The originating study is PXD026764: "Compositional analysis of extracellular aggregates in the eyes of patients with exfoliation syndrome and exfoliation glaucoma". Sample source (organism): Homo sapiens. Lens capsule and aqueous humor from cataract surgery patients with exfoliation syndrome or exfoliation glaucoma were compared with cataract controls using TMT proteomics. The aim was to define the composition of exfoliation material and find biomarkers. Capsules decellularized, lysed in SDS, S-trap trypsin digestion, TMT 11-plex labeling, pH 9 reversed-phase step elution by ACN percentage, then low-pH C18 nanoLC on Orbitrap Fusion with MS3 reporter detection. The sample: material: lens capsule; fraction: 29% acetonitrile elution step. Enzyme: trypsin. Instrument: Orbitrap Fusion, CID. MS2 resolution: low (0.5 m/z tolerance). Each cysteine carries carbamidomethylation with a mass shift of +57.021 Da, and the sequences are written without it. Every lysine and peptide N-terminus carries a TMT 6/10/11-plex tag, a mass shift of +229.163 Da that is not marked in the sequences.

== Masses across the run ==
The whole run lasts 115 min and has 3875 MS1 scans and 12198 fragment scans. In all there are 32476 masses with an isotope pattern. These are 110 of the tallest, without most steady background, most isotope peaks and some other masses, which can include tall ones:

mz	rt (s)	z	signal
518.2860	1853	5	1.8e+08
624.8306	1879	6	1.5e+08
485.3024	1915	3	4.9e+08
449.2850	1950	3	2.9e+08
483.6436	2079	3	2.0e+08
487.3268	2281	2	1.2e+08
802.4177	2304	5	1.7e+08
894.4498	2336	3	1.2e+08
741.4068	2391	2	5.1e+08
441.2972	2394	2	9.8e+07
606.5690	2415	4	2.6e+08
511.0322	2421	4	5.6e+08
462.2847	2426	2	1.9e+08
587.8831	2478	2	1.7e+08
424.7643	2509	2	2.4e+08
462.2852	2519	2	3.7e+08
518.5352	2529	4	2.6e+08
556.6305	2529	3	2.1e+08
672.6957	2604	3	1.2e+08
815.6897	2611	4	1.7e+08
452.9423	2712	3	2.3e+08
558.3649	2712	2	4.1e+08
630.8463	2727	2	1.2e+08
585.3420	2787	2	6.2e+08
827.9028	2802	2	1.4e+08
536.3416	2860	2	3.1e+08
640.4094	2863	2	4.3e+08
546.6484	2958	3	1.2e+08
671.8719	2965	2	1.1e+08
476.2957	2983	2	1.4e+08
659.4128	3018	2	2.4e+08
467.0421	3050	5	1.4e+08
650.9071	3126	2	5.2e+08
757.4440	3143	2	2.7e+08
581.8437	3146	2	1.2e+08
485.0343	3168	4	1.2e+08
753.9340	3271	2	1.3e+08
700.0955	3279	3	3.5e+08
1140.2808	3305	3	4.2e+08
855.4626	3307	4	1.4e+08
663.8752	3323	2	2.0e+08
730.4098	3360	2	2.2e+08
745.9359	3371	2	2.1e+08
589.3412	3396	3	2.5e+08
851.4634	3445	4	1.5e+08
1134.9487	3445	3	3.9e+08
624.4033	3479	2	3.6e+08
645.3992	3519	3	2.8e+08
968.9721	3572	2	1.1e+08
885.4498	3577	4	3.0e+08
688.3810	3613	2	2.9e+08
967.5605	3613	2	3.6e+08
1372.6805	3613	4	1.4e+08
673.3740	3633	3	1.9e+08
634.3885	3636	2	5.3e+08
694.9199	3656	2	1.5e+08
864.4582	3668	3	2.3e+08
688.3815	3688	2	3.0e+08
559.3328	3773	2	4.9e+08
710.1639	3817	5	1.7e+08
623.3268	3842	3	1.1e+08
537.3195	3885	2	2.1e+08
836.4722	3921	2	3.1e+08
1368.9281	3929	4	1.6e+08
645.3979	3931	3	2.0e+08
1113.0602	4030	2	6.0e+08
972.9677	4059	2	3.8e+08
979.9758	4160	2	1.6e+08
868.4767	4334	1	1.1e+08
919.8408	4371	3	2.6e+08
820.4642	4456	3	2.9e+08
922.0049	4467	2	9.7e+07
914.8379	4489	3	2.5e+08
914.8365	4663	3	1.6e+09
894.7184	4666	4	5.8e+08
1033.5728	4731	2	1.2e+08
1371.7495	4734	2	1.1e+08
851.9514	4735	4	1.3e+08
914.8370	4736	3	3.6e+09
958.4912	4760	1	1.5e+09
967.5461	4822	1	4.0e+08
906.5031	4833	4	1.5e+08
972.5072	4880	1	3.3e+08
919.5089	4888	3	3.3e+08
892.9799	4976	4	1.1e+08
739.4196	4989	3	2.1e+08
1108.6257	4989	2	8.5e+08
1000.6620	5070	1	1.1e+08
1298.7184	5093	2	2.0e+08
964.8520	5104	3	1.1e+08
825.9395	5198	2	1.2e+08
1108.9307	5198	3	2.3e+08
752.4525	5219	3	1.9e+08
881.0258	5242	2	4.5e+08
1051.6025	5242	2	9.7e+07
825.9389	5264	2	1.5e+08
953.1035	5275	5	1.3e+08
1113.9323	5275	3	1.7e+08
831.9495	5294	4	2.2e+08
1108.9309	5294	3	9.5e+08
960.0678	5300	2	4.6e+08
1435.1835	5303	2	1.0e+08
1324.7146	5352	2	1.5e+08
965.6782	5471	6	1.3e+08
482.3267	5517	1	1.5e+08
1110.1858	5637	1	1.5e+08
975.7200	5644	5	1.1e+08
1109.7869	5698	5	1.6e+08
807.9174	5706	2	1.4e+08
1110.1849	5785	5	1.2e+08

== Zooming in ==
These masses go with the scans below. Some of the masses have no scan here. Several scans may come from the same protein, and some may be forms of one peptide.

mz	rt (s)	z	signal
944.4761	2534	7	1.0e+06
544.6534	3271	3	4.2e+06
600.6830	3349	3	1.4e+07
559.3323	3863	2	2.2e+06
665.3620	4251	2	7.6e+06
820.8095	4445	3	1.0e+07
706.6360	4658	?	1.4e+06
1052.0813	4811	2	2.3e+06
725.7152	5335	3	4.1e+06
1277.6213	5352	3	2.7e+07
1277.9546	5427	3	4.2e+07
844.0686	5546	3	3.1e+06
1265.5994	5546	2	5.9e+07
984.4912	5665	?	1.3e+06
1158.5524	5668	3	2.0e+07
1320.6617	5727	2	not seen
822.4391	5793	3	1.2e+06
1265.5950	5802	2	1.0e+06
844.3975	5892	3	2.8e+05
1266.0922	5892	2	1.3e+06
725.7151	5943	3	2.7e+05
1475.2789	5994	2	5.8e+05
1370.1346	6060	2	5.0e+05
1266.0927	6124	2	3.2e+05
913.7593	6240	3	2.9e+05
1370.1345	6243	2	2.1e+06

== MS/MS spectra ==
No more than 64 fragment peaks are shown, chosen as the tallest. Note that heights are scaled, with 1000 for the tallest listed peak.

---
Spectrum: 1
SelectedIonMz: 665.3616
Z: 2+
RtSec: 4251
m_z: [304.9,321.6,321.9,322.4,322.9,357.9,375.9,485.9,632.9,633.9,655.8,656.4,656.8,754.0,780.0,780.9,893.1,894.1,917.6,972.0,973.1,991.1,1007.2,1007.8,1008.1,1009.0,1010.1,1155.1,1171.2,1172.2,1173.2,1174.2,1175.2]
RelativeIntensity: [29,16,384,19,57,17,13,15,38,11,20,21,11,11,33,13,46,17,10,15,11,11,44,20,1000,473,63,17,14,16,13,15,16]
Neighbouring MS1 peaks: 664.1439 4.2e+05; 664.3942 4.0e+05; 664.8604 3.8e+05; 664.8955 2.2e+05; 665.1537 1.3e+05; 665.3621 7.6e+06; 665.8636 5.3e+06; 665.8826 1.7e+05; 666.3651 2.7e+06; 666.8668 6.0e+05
Sequence: QQFFIDFR
How sure: high
Source protein: Inhibin beta B chain (INHBB, P09529)
Annotation:
- y2-NH3, 304.9
- y2, 321.9
- b3, 632.9
- b3 13C, 633.9
- b4, 780.0
- b4 13C, 780.9
- b5, 893.1
- b5 13C, 894.1
- b6, 1008.1
- b6 13C, 1009.0

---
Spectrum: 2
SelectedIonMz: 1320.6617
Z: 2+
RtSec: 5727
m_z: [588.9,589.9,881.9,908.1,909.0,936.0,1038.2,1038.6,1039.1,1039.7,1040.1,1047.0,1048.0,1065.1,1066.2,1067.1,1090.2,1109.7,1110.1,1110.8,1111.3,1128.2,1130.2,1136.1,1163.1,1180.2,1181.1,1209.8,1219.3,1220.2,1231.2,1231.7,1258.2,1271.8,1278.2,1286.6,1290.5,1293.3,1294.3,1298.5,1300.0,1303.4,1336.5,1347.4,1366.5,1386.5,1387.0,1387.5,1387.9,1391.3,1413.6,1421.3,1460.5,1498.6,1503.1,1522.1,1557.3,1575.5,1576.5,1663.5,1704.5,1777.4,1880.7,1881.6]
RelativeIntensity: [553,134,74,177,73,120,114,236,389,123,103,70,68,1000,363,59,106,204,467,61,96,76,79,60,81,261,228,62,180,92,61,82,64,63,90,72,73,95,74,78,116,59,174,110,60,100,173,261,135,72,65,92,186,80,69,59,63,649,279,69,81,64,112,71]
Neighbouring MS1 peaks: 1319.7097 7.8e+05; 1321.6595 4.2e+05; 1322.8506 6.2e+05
Sequence: MLN(deam)TSSLLEQLN(deam)EQFNWVSR
How sure: very low
Source protein: Clusterin (CLU, P10909), if the peptide is right
Annotation:
- b3, 588.9
- b3 13C, 589.9
- y8, 1065.1
- y8 13C, 1066.2
- b8, 1090.2
- y9, 1180.2
- y9 13C, 1181.1
- b9, 1219.3
- b9 13C, 1220.2
- y10, 1293.3
- y10 13C, 1294.3
- b10, 1347.4
- y11, 1421.3
- b11, 1460.5
- b12-H2O, 1557.3
- b12, 1575.5
- b12 13C, 1576.5
- y13, 1663.5
- b13, 1704.5

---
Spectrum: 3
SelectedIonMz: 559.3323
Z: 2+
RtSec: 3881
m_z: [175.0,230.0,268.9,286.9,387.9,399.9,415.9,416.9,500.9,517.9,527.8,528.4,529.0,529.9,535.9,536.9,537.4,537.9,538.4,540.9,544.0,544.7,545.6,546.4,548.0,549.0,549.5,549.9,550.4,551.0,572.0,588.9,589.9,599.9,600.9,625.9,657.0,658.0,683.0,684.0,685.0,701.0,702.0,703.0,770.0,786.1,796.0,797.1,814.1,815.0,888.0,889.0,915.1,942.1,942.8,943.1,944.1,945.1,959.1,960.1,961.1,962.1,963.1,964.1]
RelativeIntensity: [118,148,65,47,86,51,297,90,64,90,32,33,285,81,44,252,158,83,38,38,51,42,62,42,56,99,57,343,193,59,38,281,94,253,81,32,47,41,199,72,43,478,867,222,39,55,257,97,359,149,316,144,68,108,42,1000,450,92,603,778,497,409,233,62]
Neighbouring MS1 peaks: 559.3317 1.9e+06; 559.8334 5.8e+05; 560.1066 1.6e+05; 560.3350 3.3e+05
Sequence: WLATIER
How sure: high
Source protein: Collagen alpha-1(IV) chain (COL4A1, P02462)
Annotation:
- a1, 387.9
- y3-NH3, 399.9
- b1, 415.9
- y3, 416.9
- y4, 517.9
- b2, 529.0
- b2 13C, 529.9
- p-H2O^2+, 549.9
- y5, 588.9
- y5 13C, 589.9
- b3, 599.9
- b3 13C, 600.9
- b4-H2O, 683.0
- b4, 701.0
- y6, 702.0
- y6 13C, 703.0
- a5, 786.1
- b5-H2O, 796.0
- b5-H2O 13C, 797.1
- b5, 814.1
- b5 13C, 815.0
- b6, 943.1
- b6 13C, 944.1

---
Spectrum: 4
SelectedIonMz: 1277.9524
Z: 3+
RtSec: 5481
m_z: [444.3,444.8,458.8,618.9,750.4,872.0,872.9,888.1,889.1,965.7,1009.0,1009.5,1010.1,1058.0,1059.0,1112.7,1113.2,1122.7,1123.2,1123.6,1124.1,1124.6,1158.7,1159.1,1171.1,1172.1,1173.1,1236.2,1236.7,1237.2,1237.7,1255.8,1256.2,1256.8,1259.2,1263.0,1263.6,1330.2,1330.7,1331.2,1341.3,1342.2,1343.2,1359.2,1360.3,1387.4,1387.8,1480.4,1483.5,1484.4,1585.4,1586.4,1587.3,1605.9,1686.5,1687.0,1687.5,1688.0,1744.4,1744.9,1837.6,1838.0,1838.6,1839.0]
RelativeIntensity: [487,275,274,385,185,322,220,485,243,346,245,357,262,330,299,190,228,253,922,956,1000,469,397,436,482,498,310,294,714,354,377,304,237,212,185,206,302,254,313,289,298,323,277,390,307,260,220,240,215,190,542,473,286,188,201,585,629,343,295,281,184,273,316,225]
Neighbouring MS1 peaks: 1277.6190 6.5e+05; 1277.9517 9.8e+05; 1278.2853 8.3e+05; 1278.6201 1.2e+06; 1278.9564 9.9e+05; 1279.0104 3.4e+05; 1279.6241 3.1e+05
Sequence: NDYSYWLSTPEPMPMSMAPITGEN(deam)IRPFISR picked at isotope +1
How sure: moderate
Other possibilities: N(deam)DYSYWLSTPEPMPMSMAPITGEN(deam)IRPFISR - very low
A deamidated peptide is hard to tell from a heavier isotope of the unmodified one.
Source protein: Collagen alpha-1(IV) chain (COL4A1, P02462), if the peptide is right
Annotation (best match):
- b2, 458.8
- y5, 618.9
- b5, 872.0
- b5 13C, 872.9
- y7, 888.1
- y7 13C, 889.1
- y18^2+, 1009.5
- b6, 1058.0
- y20^2+, 1123.6
- b7, 1171.1
- y22^2+, 1236.7
- y24^2+, 1330.7
- a9, 1331.2
- b9, 1359.2
- b9 13C, 1360.3
- y25^2+, 1387.4
- y26^2+, 1480.4
- y13-NH3, 1483.5
- y13-NH3 13C, 1484.4
- b11, 1585.4
- b11 13C, 1586.4
- y29^2+, 1687.0
- y30^2+, 1744.4

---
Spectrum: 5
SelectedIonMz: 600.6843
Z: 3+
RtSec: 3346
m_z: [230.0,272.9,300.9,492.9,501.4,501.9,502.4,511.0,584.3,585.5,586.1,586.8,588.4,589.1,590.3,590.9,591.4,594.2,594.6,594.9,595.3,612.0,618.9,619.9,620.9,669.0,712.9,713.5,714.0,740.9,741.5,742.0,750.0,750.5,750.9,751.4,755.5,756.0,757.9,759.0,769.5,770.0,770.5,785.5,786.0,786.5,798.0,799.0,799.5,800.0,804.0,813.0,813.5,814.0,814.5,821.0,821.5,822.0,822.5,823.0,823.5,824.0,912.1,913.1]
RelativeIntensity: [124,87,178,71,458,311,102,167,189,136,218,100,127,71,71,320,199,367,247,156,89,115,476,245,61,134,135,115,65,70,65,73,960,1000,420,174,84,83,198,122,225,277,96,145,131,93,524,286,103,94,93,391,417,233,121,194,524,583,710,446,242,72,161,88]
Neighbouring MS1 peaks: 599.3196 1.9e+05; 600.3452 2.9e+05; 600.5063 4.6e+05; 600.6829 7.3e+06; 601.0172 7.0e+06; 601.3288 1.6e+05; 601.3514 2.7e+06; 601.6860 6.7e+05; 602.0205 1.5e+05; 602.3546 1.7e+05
Sequence: APITGENIRPFISR
How sure: very high
Source protein: Collagen alpha-1(IV) chain (COL4A1, P02462)
Annotation:
- y8-H2O^2+, 492.9
- y8^2+, 501.9
- b9^2+, 591.4
- b11^2+, 713.5
- y13-H2O^2+, 741.5
- y13^2+, 750.5
- b12^2+, 770.0
- b13^2+, 813.5

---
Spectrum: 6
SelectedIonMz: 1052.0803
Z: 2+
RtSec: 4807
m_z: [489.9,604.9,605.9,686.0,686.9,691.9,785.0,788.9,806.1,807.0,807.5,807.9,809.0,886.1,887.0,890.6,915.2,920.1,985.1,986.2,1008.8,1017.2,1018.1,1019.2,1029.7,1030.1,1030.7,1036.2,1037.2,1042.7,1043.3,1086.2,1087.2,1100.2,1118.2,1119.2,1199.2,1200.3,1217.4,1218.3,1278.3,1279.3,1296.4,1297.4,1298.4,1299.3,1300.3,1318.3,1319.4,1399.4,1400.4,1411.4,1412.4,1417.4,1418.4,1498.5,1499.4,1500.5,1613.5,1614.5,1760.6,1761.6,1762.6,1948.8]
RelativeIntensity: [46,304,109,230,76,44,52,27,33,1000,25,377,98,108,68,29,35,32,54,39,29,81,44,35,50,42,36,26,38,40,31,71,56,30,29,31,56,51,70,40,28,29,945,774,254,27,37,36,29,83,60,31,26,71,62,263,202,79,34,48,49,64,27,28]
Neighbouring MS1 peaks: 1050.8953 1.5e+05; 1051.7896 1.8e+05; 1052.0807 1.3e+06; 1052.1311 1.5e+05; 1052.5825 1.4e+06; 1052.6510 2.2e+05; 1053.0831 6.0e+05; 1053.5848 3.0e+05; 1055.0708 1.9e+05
Sequence: LFDSDPITVTVPVEVSR
How sure: very high
Source protein: Clusterin (CLU, P10909)
Annotation:
- b3, 604.9
- b3 13C, 605.9
- y6, 686.0
- y6 13C, 686.9
- b4, 691.9
- y7, 785.0
- b5-H2O, 788.9
- b5, 807.0
- y8 or b6-H2O, 886.1
- y9, 985.1
- y9 13C, 986.2
- b7, 1017.2
- b7 13C, 1018.1
- p-H2O^2+, 1042.7
- y10, 1086.2
- y10 13C, 1087.2
- b8-H2O, 1100.2
- b8, 1118.2
- b9, 1217.4
- b9 13C, 1218.3
- y12-H2O, 1278.3
- y12-NH3, 1279.3
- y12, 1296.4
- y12 13C, 1297.4
- b10-H2O, 1300.3
- b10, 1318.3
- b10 13C, 1319.4
- b11-H2O, 1399.4
- b11-H2O 13C, 1400.4
- y13, 1411.4
- y13 13C, 1412.4
- b11, 1417.4
- b11 13C, 1418.4
- y14, 1498.5
- y14 13C, 1499.4
- y16, 1760.6
- y16 13C, 1761.6

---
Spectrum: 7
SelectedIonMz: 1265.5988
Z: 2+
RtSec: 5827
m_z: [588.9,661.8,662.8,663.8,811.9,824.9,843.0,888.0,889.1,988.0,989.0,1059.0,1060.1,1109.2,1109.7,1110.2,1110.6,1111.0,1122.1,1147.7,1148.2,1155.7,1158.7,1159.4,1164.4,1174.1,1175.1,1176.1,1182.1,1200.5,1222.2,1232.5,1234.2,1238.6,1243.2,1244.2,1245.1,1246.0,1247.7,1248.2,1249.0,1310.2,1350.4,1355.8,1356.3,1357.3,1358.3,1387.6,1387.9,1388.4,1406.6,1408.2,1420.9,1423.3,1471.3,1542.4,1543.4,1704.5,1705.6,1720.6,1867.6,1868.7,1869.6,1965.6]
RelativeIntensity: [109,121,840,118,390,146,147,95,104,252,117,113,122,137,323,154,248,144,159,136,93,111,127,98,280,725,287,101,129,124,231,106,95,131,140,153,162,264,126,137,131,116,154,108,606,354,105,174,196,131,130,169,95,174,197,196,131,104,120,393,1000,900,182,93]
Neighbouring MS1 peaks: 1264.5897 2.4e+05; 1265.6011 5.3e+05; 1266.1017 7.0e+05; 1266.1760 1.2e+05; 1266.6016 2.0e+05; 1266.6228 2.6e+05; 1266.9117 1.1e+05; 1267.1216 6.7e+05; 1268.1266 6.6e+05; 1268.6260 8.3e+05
Sequence: GTCNYYAN(deam)AYSFWLATIER
How sure: high
Source protein: Collagen alpha-1(IV) chain (COL4A1, P02462)
Annotation:
- y5, 588.9
- b4, 661.8
- b5, 824.9
- y7, 888.0
- b6, 988.0
- b6 13C, 989.0
- b7, 1059.0
- y9, 1122.1
- b8, 1174.1
- b8 13C, 1175.1
- b9, 1245.1
- y11, 1356.3
- y11 13C, 1357.3
- b10, 1408.2
- y12, 1471.3
- y13, 1542.4
- y13 13C, 1543.4
- y14, 1705.6
- y16-NH3, 1965.6

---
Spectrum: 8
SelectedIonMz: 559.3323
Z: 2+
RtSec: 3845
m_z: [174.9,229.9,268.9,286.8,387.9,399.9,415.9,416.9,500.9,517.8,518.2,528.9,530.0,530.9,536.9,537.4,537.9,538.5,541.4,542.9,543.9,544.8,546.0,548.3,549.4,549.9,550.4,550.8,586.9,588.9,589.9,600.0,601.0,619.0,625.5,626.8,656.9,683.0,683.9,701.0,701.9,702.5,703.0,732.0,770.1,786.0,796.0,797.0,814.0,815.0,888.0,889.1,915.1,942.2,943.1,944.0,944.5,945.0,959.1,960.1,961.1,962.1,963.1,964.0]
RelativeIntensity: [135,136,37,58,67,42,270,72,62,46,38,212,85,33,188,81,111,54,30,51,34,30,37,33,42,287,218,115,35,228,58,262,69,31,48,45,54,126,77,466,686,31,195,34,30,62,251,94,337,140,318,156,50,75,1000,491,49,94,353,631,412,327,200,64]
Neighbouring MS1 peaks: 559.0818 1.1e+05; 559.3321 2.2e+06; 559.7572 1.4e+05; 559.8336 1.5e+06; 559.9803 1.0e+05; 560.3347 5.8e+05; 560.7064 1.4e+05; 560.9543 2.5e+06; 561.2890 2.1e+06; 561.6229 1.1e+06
The same precursor as scan 3. Shared peaks include scan 3's b2, b3, b4, b5, b6, y4, y5 and y6.
Sequence: WLATIER
How sure: high
Source protein: Collagen alpha-1(IV) chain (COL4A1, P02462)
Annotation:
- y1, 174.9
- y2-NH3, 286.8
- a1, 387.9
- y3-NH3, 399.9
- b1, 415.9
- y4, 517.8
- b2, 528.9
- b2 13C, 530.0
- p-H2O^2+, 549.9
- y5, 588.9
- y5 13C, 589.9
- b3, 600.0
- b3 13C, 601.0
- b4-H2O, 683.0
- b4, 701.0
- y6, 701.9
- b5-H2O, 796.0
- b5-H2O 13C, 797.0
- b5, 814.0
- b5 13C, 815.0
- b6, 943.1
- b6 13C, 944.0

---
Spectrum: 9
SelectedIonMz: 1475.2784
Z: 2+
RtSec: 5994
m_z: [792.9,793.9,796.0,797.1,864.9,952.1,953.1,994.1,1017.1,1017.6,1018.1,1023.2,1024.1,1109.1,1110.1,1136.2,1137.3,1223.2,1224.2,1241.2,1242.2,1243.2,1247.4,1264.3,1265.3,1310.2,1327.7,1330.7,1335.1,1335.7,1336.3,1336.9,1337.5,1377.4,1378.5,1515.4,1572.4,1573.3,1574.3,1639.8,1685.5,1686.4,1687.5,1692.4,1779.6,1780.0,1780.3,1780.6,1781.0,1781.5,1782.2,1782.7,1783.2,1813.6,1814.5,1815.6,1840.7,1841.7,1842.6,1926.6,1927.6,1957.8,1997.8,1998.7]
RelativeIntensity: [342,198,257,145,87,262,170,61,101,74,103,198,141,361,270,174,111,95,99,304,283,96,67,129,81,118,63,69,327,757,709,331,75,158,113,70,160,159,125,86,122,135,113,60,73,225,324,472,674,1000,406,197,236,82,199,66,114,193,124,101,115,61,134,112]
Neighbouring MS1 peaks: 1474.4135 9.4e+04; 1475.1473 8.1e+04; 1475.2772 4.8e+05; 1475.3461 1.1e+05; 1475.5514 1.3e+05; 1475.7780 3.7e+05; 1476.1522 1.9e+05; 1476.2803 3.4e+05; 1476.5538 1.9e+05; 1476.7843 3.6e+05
Sequence: YETLEEDSNYVLQLAGVGSYLK
How sure: high
Source protein: Carbohydrate sulfotransferase 11 (CHST11, Q9NPF2)
Annotation:
- y5, 796.0
- y5 13C, 797.1
- y7, 952.1
- y7 13C, 953.1
- b6, 994.1
- y8, 1023.2
- y8 13C, 1024.1
- b7, 1109.1
- b7 13C, 1110.1
- y9, 1136.2
- y9 13C, 1137.3
- y10-NH3, 1247.4
- y10, 1264.3
- y10 13C, 1265.3
- b9, 1310.2
- y11, 1377.4
- y11 13C, 1378.5
- b11, 1572.4
- b11 13C, 1573.3
- y13, 1639.8
- b12, 1685.5
- b12 13C, 1686.4
- b13, 1813.6
- y15, 1840.7
- b14, 1926.6
- b14 13C, 1927.6
- b15, 1997.8
- b15 13C, 1998.7

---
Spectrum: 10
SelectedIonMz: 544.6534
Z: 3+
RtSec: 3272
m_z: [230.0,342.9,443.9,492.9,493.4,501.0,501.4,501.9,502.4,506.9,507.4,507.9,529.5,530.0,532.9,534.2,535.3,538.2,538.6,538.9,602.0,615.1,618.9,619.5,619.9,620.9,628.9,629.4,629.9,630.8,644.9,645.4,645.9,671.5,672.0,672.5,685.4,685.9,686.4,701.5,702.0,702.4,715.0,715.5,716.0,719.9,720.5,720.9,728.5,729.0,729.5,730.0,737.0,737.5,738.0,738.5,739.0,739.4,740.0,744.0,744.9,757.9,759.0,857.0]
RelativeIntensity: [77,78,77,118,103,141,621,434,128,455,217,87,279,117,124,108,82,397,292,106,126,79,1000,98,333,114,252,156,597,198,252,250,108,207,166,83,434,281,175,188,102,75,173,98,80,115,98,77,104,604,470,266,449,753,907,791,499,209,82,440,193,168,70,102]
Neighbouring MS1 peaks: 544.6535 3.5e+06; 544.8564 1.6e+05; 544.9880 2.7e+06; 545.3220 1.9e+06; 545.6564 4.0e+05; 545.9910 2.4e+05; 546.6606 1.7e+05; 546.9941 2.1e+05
Compared with scan 5, this peptide measures about 168.09 Da lighter. Shared peaks include that scan's y8^2+. Shifted by that mass, divided by the ion's charge: scan 5's b9^2+ to 506.9 (b7^2+ here), b13^2+ to 729.0 (b11^2+ here).
Sequence: ITGENIRPFISR
How sure: very high
Source protein: Collagen alpha-1(IV) chain (COL4A1, P02462)
Annotation:
- b1, 342.9
- b2, 443.9
- b3, 501.0
- y8^2+, 501.4
- b7^2+, 506.9
- p-H2O^3+, 538.2
- y5-NH3 or a4, 602.0
- y5, 618.9
- b9^2+, 628.9
- b4, 629.9
- b4 13C, 630.8
- y11^2+, 644.9
- b10^2+, 685.4
- b11^2+, 729.0
- b5, 744.0
- b5 13C, 744.9
- b6, 857.0

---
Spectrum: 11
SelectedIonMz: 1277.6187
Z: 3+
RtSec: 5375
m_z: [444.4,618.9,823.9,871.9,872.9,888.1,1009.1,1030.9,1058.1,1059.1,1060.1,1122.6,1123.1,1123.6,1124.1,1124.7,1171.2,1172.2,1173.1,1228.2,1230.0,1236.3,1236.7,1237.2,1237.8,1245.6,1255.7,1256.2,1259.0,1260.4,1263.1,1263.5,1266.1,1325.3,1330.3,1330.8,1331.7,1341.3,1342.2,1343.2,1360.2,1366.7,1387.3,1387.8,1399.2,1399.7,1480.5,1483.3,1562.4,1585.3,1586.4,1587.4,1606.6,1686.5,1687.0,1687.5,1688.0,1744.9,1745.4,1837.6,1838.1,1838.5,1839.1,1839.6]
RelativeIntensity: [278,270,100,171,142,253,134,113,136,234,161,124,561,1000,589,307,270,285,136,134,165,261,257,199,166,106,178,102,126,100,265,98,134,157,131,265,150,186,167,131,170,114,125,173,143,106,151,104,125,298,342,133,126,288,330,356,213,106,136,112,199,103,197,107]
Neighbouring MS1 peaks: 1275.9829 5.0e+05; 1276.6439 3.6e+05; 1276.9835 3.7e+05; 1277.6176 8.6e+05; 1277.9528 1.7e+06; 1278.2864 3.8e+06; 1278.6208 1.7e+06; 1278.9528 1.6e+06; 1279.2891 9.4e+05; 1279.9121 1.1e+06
Sequence: NDYSYWLSTPEPMPMSMAPITGEN(deam)IRPFISR
How sure: low
Other possibilities: N(deam)DYSYWLSTPEPMPMSMAPITGENIRPFISR - very low
Too few site-determining ions to place the modification firmly.
Source protein: Collagen alpha-1(IV) chain (COL4A1, P02462), if the peptide is right
Annotation (best match):
- y7^2+, 444.4
- y5, 618.9
- b5, 871.9
- y7, 888.1
- y18^2+, 1009.1
- b6, 1058.1
- y20^2+, 1123.6
- b7, 1171.2
- y22^2+, 1236.3
- y24^2+, 1330.8
- y25^2+, 1387.3
- y26^2+, 1480.5
- b11, 1585.3
- b11 13C, 1586.4
- b26^2+, 1606.6
- y29^2+, 1687.0

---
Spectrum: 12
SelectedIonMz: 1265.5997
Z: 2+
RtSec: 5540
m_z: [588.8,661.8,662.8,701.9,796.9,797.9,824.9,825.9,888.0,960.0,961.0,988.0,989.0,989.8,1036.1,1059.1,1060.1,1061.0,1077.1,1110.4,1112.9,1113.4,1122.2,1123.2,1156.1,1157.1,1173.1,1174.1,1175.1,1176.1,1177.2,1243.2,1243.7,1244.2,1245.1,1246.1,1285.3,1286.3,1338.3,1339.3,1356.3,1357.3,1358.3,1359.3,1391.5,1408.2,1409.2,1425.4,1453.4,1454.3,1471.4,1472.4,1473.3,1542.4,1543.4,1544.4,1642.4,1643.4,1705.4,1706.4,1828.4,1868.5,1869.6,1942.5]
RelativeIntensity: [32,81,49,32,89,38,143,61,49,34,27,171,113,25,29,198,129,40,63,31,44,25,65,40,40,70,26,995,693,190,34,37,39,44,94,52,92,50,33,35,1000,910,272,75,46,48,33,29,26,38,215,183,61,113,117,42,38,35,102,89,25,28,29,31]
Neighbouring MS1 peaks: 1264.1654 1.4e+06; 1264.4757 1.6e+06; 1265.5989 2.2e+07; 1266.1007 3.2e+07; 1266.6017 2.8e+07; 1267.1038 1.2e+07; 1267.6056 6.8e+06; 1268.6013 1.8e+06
The same precursor as scan 7, but 5 min earlier. Shared peaks include scan 7's b8, b9, b10, y7, y11, y12, y13 and y14.
Sequence: GTCNYYAN(deam)AYSFWLATIER
How sure: very high
Source protein: Collagen alpha-1(IV) chain (COL4A1, P02462)
Annotation:
- b4, 661.8
- a5, 796.9
- b5, 824.9
- b5 13C, 825.9
- y7, 888.0
- a6, 960.0
- b6, 988.0
- b6 13C, 989.0
- b7, 1059.1
- b7 13C, 1060.1
- b8-H2O, 1156.1
- b8-NH3, 1157.1
- b8, 1174.1
- b8 13C, 1175.1
- b9, 1245.1
- b9 13C, 1246.1
- y10, 1285.3
- y10 13C, 1286.3
- y11-H2O, 1338.3
- y11-NH3, 1339.3
- y11, 1356.3
- y11 13C, 1357.3
- b10, 1408.2
- b10 13C, 1409.2
- y12-H2O, 1453.4
- y12-NH3, 1454.3
- y12, 1471.4
- y12 13C, 1472.4
- y13, 1542.4
- y13 13C, 1543.4
- b12, 1642.4
- b12 13C, 1643.4
- y14, 1705.4
- y14 13C, 1706.4
- b13, 1828.4
- y15, 1868.5
- y15 13C, 1869.6

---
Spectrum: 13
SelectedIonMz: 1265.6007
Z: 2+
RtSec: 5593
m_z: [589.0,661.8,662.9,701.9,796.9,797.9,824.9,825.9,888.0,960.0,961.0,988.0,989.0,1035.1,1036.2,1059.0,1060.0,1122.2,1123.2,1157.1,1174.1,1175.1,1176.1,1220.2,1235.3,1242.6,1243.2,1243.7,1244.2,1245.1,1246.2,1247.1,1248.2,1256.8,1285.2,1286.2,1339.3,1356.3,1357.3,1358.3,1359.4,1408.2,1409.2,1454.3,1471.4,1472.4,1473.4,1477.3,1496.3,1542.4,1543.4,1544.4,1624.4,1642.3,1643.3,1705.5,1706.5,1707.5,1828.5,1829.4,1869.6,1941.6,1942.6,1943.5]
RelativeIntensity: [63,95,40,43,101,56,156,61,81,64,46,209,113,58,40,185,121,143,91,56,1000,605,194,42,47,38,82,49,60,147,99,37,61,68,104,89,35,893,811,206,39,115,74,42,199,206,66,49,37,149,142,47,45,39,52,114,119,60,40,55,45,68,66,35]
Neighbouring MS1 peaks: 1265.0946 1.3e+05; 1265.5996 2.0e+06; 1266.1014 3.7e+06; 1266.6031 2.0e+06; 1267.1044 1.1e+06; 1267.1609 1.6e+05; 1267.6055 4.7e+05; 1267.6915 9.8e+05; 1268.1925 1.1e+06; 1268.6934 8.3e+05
Same precursor as scan 12. Shared peaks include that scan's b12, b13, y7, y10, y11, y12, y13 and y14.
Sequence: GTCNYYAN(deam)AYSFWLATIER
How sure: very high
Source protein: Collagen alpha-1(IV) chain (COL4A1, P02462)
Annotation:
- y5, 589.0
- b4, 661.8
- b4 13C, 662.9
- y6, 701.9
- b5, 824.9
- b5 13C, 825.9
- y7, 888.0
- a6, 960.0
- b6, 988.0
- b6 13C, 989.0
- y8, 1035.1
- y8 13C, 1036.2
- b7, 1059.0
- b7 13C, 1060.0
- y9 or y18^2+, 1122.2
- b8-NH3, 1157.1
- b8, 1174.1
- b8 13C, 1175.1
- b9, 1245.1
- b9 13C, 1246.2
- y10, 1285.2
- y10 13C, 1286.2
- y11-NH3, 1339.3
- y11, 1356.3
- y11 13C, 1357.3
- b10, 1408.2
- b10 13C, 1409.2
- y12-NH3, 1454.3
- y12, 1471.4
- y12 13C, 1472.4
- b11-H2O, 1477.3
- y13, 1542.4
- y13 13C, 1543.4
- b12-H2O, 1624.4
- b12, 1642.3
- y14, 1705.5
- y14 13C, 1706.5
- b13, 1828.5
- b13 13C, 1829.4
- b14, 1941.6
- b14 13C, 1942.6

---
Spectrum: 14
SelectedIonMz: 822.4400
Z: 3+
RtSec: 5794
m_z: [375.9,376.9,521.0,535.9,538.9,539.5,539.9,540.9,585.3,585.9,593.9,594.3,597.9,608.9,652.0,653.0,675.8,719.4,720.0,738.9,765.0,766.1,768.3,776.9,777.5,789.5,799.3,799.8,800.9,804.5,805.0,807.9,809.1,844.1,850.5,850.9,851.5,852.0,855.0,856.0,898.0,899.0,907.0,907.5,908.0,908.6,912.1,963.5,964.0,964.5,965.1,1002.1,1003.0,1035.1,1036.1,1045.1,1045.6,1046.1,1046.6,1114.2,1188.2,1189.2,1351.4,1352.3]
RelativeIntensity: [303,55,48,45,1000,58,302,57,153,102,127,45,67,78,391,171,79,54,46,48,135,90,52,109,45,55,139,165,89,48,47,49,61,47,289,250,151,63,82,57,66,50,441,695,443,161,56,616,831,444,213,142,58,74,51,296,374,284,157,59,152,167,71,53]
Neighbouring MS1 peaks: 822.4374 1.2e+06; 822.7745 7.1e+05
Sequence: N(deam)GPVEGAFSVYSDFLLYK
How sure: high
Source protein: Cathepsin B (CTSB, P07858)
Annotation:
- y1, 375.9
- y1 13C, 376.9
- y2-H2O, 521.0
- b9-H2O^2+, 535.9
- y2, 538.9
- b4, 597.9
- y3, 652.0
- y3 13C, 653.0
- b12^2+, 719.4
- y4, 765.0
- b13^2+, 776.9
- b14^2+, 850.5
- b7, 855.0
- b7 13C, 856.0
- b15^2+, 907.5
- y5, 912.1
- b16^2+, 964.0
- b8, 1002.1
- b8 13C, 1003.0
- b17^2+, 1045.6
- y7, 1114.2
- b10, 1188.2
- b11, 1351.4
- b11 13C, 1352.3

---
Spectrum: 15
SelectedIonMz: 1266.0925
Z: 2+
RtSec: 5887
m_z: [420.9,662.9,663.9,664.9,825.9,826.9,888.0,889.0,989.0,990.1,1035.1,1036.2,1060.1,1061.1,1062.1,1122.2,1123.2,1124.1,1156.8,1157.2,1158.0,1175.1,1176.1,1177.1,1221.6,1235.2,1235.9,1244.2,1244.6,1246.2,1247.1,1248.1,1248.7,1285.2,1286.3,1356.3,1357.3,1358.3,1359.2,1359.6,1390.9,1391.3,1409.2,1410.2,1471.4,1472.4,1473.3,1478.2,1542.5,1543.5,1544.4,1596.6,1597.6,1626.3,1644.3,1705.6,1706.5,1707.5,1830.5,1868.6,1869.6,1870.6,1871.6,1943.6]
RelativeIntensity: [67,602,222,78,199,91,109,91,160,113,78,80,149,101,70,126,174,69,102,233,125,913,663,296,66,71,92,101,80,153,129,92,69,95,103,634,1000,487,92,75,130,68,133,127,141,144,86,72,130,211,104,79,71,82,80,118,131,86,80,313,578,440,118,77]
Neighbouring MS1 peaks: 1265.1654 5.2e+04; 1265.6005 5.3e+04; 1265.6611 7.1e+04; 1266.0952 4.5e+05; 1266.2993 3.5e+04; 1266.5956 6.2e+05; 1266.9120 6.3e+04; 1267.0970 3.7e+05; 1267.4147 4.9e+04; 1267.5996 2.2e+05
Against scan 13, this peptide measures about 0.98 Da heavier. Shared peaks include that scan's y7, y8, y10, y11, y12, y13 and y14.
Sequence: GTCN(deam)YYAN(deam)AYSFWLATIER
How sure: very high
Source protein: Collagen alpha-1(IV) chain (COL4A1, P02462)
Annotation:
- b4, 662.9
- b4 13C, 663.9
- y7, 888.0
- b6, 989.0
- b6 13C, 990.1
- y8, 1035.1
- b7, 1060.1
- b7 13C, 1061.1
- y9, 1122.2
- y18^2+, 1123.2
- b8-H2O, 1157.2
- b8, 1175.1
- b8 13C, 1176.1
- b9, 1246.2
- b9 13C, 1247.1
- y10, 1285.2
- y11, 1356.3
- b10-H2O, 1391.3
- b10, 1409.2
- b10 13C, 1410.2
- y12, 1471.4
- y12 13C, 1472.4
- b11-H2O, 1478.2
- y13, 1542.5
- b12-NH3, 1626.3
- y14, 1705.6
- y14 13C, 1706.5
- y15, 1868.6

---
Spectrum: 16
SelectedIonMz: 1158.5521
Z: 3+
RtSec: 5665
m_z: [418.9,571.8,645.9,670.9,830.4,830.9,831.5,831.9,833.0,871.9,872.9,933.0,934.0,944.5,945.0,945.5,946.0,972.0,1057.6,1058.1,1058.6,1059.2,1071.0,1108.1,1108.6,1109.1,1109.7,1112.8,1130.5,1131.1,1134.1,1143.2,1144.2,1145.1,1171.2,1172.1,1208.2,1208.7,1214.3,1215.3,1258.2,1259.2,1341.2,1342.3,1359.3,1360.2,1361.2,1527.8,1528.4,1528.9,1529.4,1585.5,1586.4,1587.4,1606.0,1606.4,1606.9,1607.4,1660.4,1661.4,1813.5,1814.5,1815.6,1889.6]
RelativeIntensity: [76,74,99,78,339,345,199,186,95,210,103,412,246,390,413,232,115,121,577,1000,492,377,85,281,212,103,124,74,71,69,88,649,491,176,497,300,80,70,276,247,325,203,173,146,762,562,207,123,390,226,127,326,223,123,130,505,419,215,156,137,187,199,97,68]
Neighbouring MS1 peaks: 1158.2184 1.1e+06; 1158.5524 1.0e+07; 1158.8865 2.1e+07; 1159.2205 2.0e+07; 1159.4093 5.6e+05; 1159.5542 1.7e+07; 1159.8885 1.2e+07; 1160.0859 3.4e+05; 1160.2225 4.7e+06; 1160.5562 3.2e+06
Sequence: NDYSYWLSTPEPMPMSMAPITGENIRPF
How sure: very high
Source protein: Collagen alpha-1(IV) chain (COL4A1, P02462)
Annotation:
- y3, 418.9
- y10^2+, 571.8
- y5, 645.9
- y15^2+, 830.9
- b5, 871.9
- b5 13C, 872.9
- y8, 933.0
- y8 13C, 934.0
- y17^2+, 945.0
- y19^2+, 1057.6
- y20^2+, 1108.1
- b17^2+, 1130.5
- y10, 1143.2
- y10 13C, 1144.2
- b7, 1171.2
- b7 13C, 1172.1
- y22^2+, 1208.2
- y11, 1214.3
- y11 13C, 1215.3
- b8, 1258.2
- b8 13C, 1259.2
- b9-H2O or b22-H2O^2+, 1341.2
- b9, 1359.3
- b9 13C, 1360.2
- b25^2+, 1528.4
- b11, 1585.5
- b11 13C, 1586.4
- b26^2+, 1606.4
- y15, 1660.4
- y15 13C, 1661.4
- b13, 1813.5
- b13 13C, 1814.5

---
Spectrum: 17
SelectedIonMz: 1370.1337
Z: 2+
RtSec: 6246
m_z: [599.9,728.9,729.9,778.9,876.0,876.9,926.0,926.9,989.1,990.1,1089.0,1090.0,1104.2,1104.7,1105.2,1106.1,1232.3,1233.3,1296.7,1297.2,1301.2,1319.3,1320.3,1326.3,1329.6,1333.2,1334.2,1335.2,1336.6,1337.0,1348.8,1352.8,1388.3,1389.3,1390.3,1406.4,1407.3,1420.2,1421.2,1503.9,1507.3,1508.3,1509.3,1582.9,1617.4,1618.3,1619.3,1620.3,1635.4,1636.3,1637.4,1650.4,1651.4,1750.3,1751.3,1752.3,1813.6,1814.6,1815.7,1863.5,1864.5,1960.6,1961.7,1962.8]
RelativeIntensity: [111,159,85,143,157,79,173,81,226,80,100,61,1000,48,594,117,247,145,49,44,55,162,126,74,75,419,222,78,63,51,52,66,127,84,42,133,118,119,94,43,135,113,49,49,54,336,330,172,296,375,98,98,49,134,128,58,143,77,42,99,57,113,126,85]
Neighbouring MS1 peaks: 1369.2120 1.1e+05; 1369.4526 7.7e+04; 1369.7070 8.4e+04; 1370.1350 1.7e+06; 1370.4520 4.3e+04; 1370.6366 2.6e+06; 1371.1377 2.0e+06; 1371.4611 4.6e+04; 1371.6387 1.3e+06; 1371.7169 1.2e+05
Sequence: QLEEFLN(deam)QSSPFYFWMN(deam)GDR
How sure: high
Source protein: Clusterin (CLU, P10909)
Annotation:
- b3, 599.9
- b4, 728.9
- b4 13C, 729.9
- y6, 778.9
- b5, 876.0
- b5 13C, 876.9
- y7, 926.0
- y7 13C, 926.9
- b6, 989.1
- b6 13C, 990.1
- y8, 1089.0
- y8 13C, 1090.0
- b7, 1104.2
- b8, 1232.3
- b8 13C, 1233.3
- b9-H2O, 1301.2
- b9, 1319.3
- b9 13C, 1320.3
- y10, 1333.2
- y10 13C, 1334.2
- b10-H2O, 1388.3
- b10, 1406.4
- b10 13C, 1407.3
- y11, 1420.2
- y11 13C, 1421.2
- y12, 1507.3
- y12 13C, 1508.3
- y13-H2O, 1617.4
- y13-NH3, 1618.3
- y13-NH3 13C, 1619.3
- y13, 1635.4
- b12, 1650.4
- b12 13C, 1651.4
- y14, 1750.3
- y14 13C, 1751.3
- b13, 1813.6
- b13 13C, 1814.6
- y15, 1863.5
- y15 13C, 1864.5
- b14, 1960.6
- b14 13C, 1961.7

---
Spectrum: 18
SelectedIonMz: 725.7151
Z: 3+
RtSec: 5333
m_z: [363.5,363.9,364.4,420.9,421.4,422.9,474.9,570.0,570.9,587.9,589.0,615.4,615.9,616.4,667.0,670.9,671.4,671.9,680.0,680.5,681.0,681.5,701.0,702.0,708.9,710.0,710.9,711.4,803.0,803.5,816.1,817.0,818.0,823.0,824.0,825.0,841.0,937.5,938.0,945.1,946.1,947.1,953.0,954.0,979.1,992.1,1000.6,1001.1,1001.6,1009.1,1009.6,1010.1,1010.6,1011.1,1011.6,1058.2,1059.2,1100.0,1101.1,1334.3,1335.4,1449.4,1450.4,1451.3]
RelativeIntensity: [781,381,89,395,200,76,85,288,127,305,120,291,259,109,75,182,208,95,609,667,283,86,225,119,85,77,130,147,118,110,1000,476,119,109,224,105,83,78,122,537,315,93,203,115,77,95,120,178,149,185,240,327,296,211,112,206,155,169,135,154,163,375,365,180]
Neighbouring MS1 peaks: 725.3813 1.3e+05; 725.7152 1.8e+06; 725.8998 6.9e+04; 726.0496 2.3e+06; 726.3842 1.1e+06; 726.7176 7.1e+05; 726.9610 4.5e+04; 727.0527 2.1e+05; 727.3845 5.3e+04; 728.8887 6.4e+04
Sequence: ASSIIDELFQ(deam)DRFFTR
How sure: high
Source protein: Clusterin (CLU, P10909)
Annotation:
- y5^2+, 363.5
- y6^2+, 420.9
- y3, 422.9
- b3, 474.9
- y4, 570.0
- y4 13C, 570.9
- b4, 587.9
- b4 13C, 589.0
- y9^2+, 615.4
- y10^2+, 680.5
- b5, 701.0
- b5 13C, 702.0
- b12^2+, 803.0
- b6, 816.1
- b6 13C, 817.0
- y6-H2O, 823.0
- y6-NH3, 824.0
- y6-NH3 13C, 825.0
- y6, 841.0
- y15^2+, 938.0
- b7, 945.1
- b7 13C, 946.1
- y7-NH3, 953.0
- y7-NH3 13C, 954.0
- b15^2+, 1001.1
- b8, 1058.2
- b8 13C, 1059.2
- b10, 1334.3
- b11, 1449.4
- b11 13C, 1450.4

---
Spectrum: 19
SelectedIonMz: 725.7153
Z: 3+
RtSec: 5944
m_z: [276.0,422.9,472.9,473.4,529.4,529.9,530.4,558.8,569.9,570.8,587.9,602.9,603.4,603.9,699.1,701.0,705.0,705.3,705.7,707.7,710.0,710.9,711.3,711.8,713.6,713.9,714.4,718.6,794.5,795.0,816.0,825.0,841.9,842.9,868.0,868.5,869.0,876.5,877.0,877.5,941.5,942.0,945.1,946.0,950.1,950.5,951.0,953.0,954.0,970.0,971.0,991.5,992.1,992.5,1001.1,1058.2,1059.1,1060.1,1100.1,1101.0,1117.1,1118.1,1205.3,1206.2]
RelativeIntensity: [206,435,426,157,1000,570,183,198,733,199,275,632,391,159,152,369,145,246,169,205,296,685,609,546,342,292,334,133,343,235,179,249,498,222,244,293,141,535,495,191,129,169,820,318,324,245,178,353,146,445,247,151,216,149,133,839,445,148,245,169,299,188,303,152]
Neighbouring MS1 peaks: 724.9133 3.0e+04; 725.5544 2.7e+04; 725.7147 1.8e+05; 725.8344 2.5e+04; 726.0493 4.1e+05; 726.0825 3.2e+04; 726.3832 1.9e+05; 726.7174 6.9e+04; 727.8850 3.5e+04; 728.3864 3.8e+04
The same precursor as scan 18, but 10 min later. A modification may sit on another residue here, which would move the fragments between the two sites. The peaks in common include that scan's b4, b5, b7, b8, b15^2+, y3 and y4.
Sequence: ASSIIDELFQDR(cit)FFTR
How sure: high
Source protein: Clusterin (CLU, P10909)
Annotation:
- y3, 422.9
- b8^2+, 529.4
- y8^2+, 558.8
- y4, 569.9
- y4 13C, 570.8
- b4, 587.9
- b9^2+, 602.9
- b5, 701.0
- y5-NH3, 710.0
- y6, 841.9
- y6 13C, 842.9
- b13^2+, 876.5
- b7, 945.1
- b7 13C, 946.0
- b14^2+, 950.1
- y7, 970.0
- y7 13C, 971.0
- b15^2+, 1001.1
- b8, 1058.2
- b8 13C, 1059.1
- y8, 1117.1
- y8 13C, 1118.1
- b9, 1205.3
- b9 13C, 1206.2

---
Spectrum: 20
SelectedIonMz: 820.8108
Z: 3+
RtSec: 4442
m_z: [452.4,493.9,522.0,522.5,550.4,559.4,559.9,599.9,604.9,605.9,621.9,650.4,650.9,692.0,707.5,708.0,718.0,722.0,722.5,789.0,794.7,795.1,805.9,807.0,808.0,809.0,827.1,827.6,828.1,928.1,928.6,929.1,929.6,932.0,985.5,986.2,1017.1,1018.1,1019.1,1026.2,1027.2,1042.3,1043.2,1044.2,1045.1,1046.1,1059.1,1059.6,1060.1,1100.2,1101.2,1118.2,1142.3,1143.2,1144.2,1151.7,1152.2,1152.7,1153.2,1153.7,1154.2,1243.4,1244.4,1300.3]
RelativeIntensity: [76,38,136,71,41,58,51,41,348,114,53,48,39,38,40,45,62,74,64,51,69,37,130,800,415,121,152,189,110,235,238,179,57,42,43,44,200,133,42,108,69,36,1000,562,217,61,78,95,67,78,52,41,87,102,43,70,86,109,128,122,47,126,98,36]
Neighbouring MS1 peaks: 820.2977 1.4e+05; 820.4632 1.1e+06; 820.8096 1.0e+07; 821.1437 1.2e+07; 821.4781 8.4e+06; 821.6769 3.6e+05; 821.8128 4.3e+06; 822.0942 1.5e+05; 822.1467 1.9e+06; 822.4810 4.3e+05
Compared with scan 6, the neutral mass is about 357.26 Da heavier. The peaks in common include that scan's b3, b4, b7 and b8. Moved by the same mass: scan 6's y6 to 1043.2 (y7 here), y7 to 1142.3 (y8 here).
Sequence: LFDSDPITVTVPVEVSRK
How sure: very high
Source protein: Clusterin (CLU, P10909)
Annotation:
- y7^2+, 522.0
- b3, 604.9
- b3 13C, 605.9
- b4, 692.0
- y4, 718.0
- b5-H2O, 789.0
- b5 or b13^2+, 807.0
- y13^2+, 827.6
- y15^2+, 928.6
- b7, 1017.1
- b7 13C, 1018.1
- y7-NH3, 1026.2
- y7-NH3 13C, 1027.2
- y7, 1043.2
- y7 13C, 1044.2
- y17^2+, 1059.6
- b8-H2O, 1100.2
- b8-H2O 13C, 1101.2
- b8, 1118.2
- y8, 1142.3
- y9, 1243.4
- y9 13C, 1244.4

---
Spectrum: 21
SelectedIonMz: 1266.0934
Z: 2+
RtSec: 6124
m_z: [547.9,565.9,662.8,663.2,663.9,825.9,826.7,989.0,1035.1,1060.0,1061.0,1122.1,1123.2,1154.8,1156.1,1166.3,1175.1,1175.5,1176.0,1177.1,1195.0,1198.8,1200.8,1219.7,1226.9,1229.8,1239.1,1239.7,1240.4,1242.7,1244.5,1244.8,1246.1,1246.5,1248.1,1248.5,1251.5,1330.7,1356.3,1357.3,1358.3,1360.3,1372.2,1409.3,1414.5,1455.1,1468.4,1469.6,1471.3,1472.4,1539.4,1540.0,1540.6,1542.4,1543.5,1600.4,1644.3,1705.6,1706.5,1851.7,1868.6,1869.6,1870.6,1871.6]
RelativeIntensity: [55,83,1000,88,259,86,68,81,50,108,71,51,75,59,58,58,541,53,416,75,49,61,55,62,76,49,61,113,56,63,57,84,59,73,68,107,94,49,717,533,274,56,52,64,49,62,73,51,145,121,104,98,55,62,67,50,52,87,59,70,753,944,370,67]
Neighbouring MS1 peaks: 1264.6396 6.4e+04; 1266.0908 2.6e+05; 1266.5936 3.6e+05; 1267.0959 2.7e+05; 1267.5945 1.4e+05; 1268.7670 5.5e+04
The same precursor as scan 15, but 4 min later. Recurring here: that scan's b10, y8, y9, y11, y12, y13, y14 and y15.
Sequence: GTCN(deam)YYAN(deam)AYSFWLATIER
How sure: very high
Source protein: Collagen alpha-1(IV) chain (COL4A1, P02462)
Annotation:
- b3, 547.9
- b4, 662.8
- b5, 825.9
- b6, 989.0
- y8, 1035.1
- b7, 1060.0
- b7 13C, 1061.0
- y9, 1122.1
- b8, 1175.1
- b9, 1246.1
- y11, 1356.3
- y11 13C, 1357.3
- b10, 1409.3
- y12, 1471.3
- y12 13C, 1472.4
- y13, 1542.4
- y13 13C, 1543.5
- y14, 1705.6
- y14 13C, 1706.5
- y15, 1868.6
- y15 13C, 1869.6

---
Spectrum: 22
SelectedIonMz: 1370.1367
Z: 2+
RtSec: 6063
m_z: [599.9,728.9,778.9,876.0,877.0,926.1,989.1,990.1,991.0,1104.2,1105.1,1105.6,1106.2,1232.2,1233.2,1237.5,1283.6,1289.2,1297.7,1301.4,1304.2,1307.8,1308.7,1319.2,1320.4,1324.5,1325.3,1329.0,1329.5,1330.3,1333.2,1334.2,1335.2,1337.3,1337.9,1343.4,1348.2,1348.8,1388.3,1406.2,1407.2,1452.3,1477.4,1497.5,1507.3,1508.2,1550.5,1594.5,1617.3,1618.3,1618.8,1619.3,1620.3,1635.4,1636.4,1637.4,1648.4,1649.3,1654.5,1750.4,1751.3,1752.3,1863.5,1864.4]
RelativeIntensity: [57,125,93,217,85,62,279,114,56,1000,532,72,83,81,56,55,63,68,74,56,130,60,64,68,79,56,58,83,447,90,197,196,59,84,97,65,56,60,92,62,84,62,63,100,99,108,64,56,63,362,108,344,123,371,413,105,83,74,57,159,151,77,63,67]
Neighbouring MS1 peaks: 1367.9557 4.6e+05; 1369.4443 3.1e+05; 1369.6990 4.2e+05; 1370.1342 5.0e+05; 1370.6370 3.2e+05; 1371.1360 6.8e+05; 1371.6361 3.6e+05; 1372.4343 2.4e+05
The same precursor as scan 17, but 3 min earlier. Shared peaks include scan 17's b9, y6, y7, y10, y12, y13, y14 and y15.
Sequence: QLEEFLN(deam)QSSPFYFWMN(deam)GDR
How sure: high
Source protein: Clusterin (CLU, P10909)
Annotation:
- b3, 599.9
- b4, 728.9
- y6, 778.9
- b5, 876.0
- b5 13C, 877.0
- y7, 926.1
- b6, 989.1
- b6 13C, 990.1
- b7, 1104.2
- b7 13C, 1105.1
- b8, 1232.2
- b8 13C, 1233.2
- b9-H2O, 1301.4
- b9, 1319.2
- y10, 1333.2
- y10 13C, 1334.2
- b10-H2O, 1388.3
- y12, 1507.3
- y12 13C, 1508.2
- y13-H2O, 1617.3
- y13-NH3, 1618.3
- y13, 1635.4
- y13 13C, 1636.4
- y14, 1750.4
- y14 13C, 1751.3
- y15, 1863.5
- y15 13C, 1864.4

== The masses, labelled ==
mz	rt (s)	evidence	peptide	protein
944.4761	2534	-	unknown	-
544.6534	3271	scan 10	ITGENIRPFISR	COL4A1
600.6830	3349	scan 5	APITGENIRPFISR	COL4A1
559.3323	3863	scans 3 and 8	WLATIER	COL4A1
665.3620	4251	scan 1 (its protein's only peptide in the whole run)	QQFFIDFR	INHBB (rests on one peptide)
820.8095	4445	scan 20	LFDSDPITVTVPVEVSRK	CLU
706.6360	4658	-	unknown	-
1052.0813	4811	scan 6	LFDSDPITVTVPVEVSR	CLU
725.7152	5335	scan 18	ASSIIDELFQ(deam)DRFFTR	CLU
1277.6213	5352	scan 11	NDYSYWLSTPEPMPMSMAPITGEN(deam)IRPFISR (only a guess)	COL4A1, if the peptide is right
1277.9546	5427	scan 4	NDYSYWLSTPEPMPMSMAPITGEN(deam)IRPFISR picked at isotope +1 (uncertain)	COL4A1, if the peptide is right
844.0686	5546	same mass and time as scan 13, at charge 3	GTCNYYAN(deam)AYSFWLATIER	COL4A1
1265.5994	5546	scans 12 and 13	GTCNYYAN(deam)AYSFWLATIER	COL4A1
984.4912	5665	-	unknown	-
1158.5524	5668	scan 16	NDYSYWLSTPEPMPMSMAPITGENIRPF	COL4A1
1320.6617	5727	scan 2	MLN(deam)TSSLLEQLN(deam)EQFNWVSR (only a guess)	CLU, if the peptide is right
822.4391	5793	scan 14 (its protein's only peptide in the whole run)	N(deam)GPVEGAFSVYSDFLLYK	CTSB (rests on one peptide)
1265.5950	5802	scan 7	GTCNYYAN(deam)AYSFWLATIER	COL4A1
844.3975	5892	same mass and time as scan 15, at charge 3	GTCN(deam)YYAN(deam)AYSFWLATIER	COL4A1
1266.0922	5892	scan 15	GTCN(deam)YYAN(deam)AYSFWLATIER	COL4A1
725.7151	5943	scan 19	ASSIIDELFQDR(cit)FFTR	CLU
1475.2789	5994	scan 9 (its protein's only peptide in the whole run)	YETLEEDSNYVLQLAGVGSYLK	CHST11 (rests on one peptide)
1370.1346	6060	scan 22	QLEEFLN(deam)QSSPFYFWMN(deam)GDR	CLU
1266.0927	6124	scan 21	GTCN(deam)YYAN(deam)AYSFWLATIER	COL4A1
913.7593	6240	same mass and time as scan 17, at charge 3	QLEEFLN(deam)QSSPFYFWMN(deam)GDR	CLU
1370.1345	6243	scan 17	QLEEFLN(deam)QSSPFYFWMN(deam)GDR	CLU

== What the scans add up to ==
- Scans 3, 5, 7, 8, 10, 12, 13, 15, 16 and 21: 5 peptides of Collagen alpha-1(IV) chain (COL4A1, P02462). These scans cover residues 1517-1547 and 1620-1638 of its 1669 residues. Scans 4 and 11 may belong here too.
- Scans 6, 17, 18, 19, 20 and 22: 4 peptides of Clusterin (CLU, P10909). These scans cover residues 139-158, 183-198 and 409-426 of its 449 residues. Scan 2 may belong here too.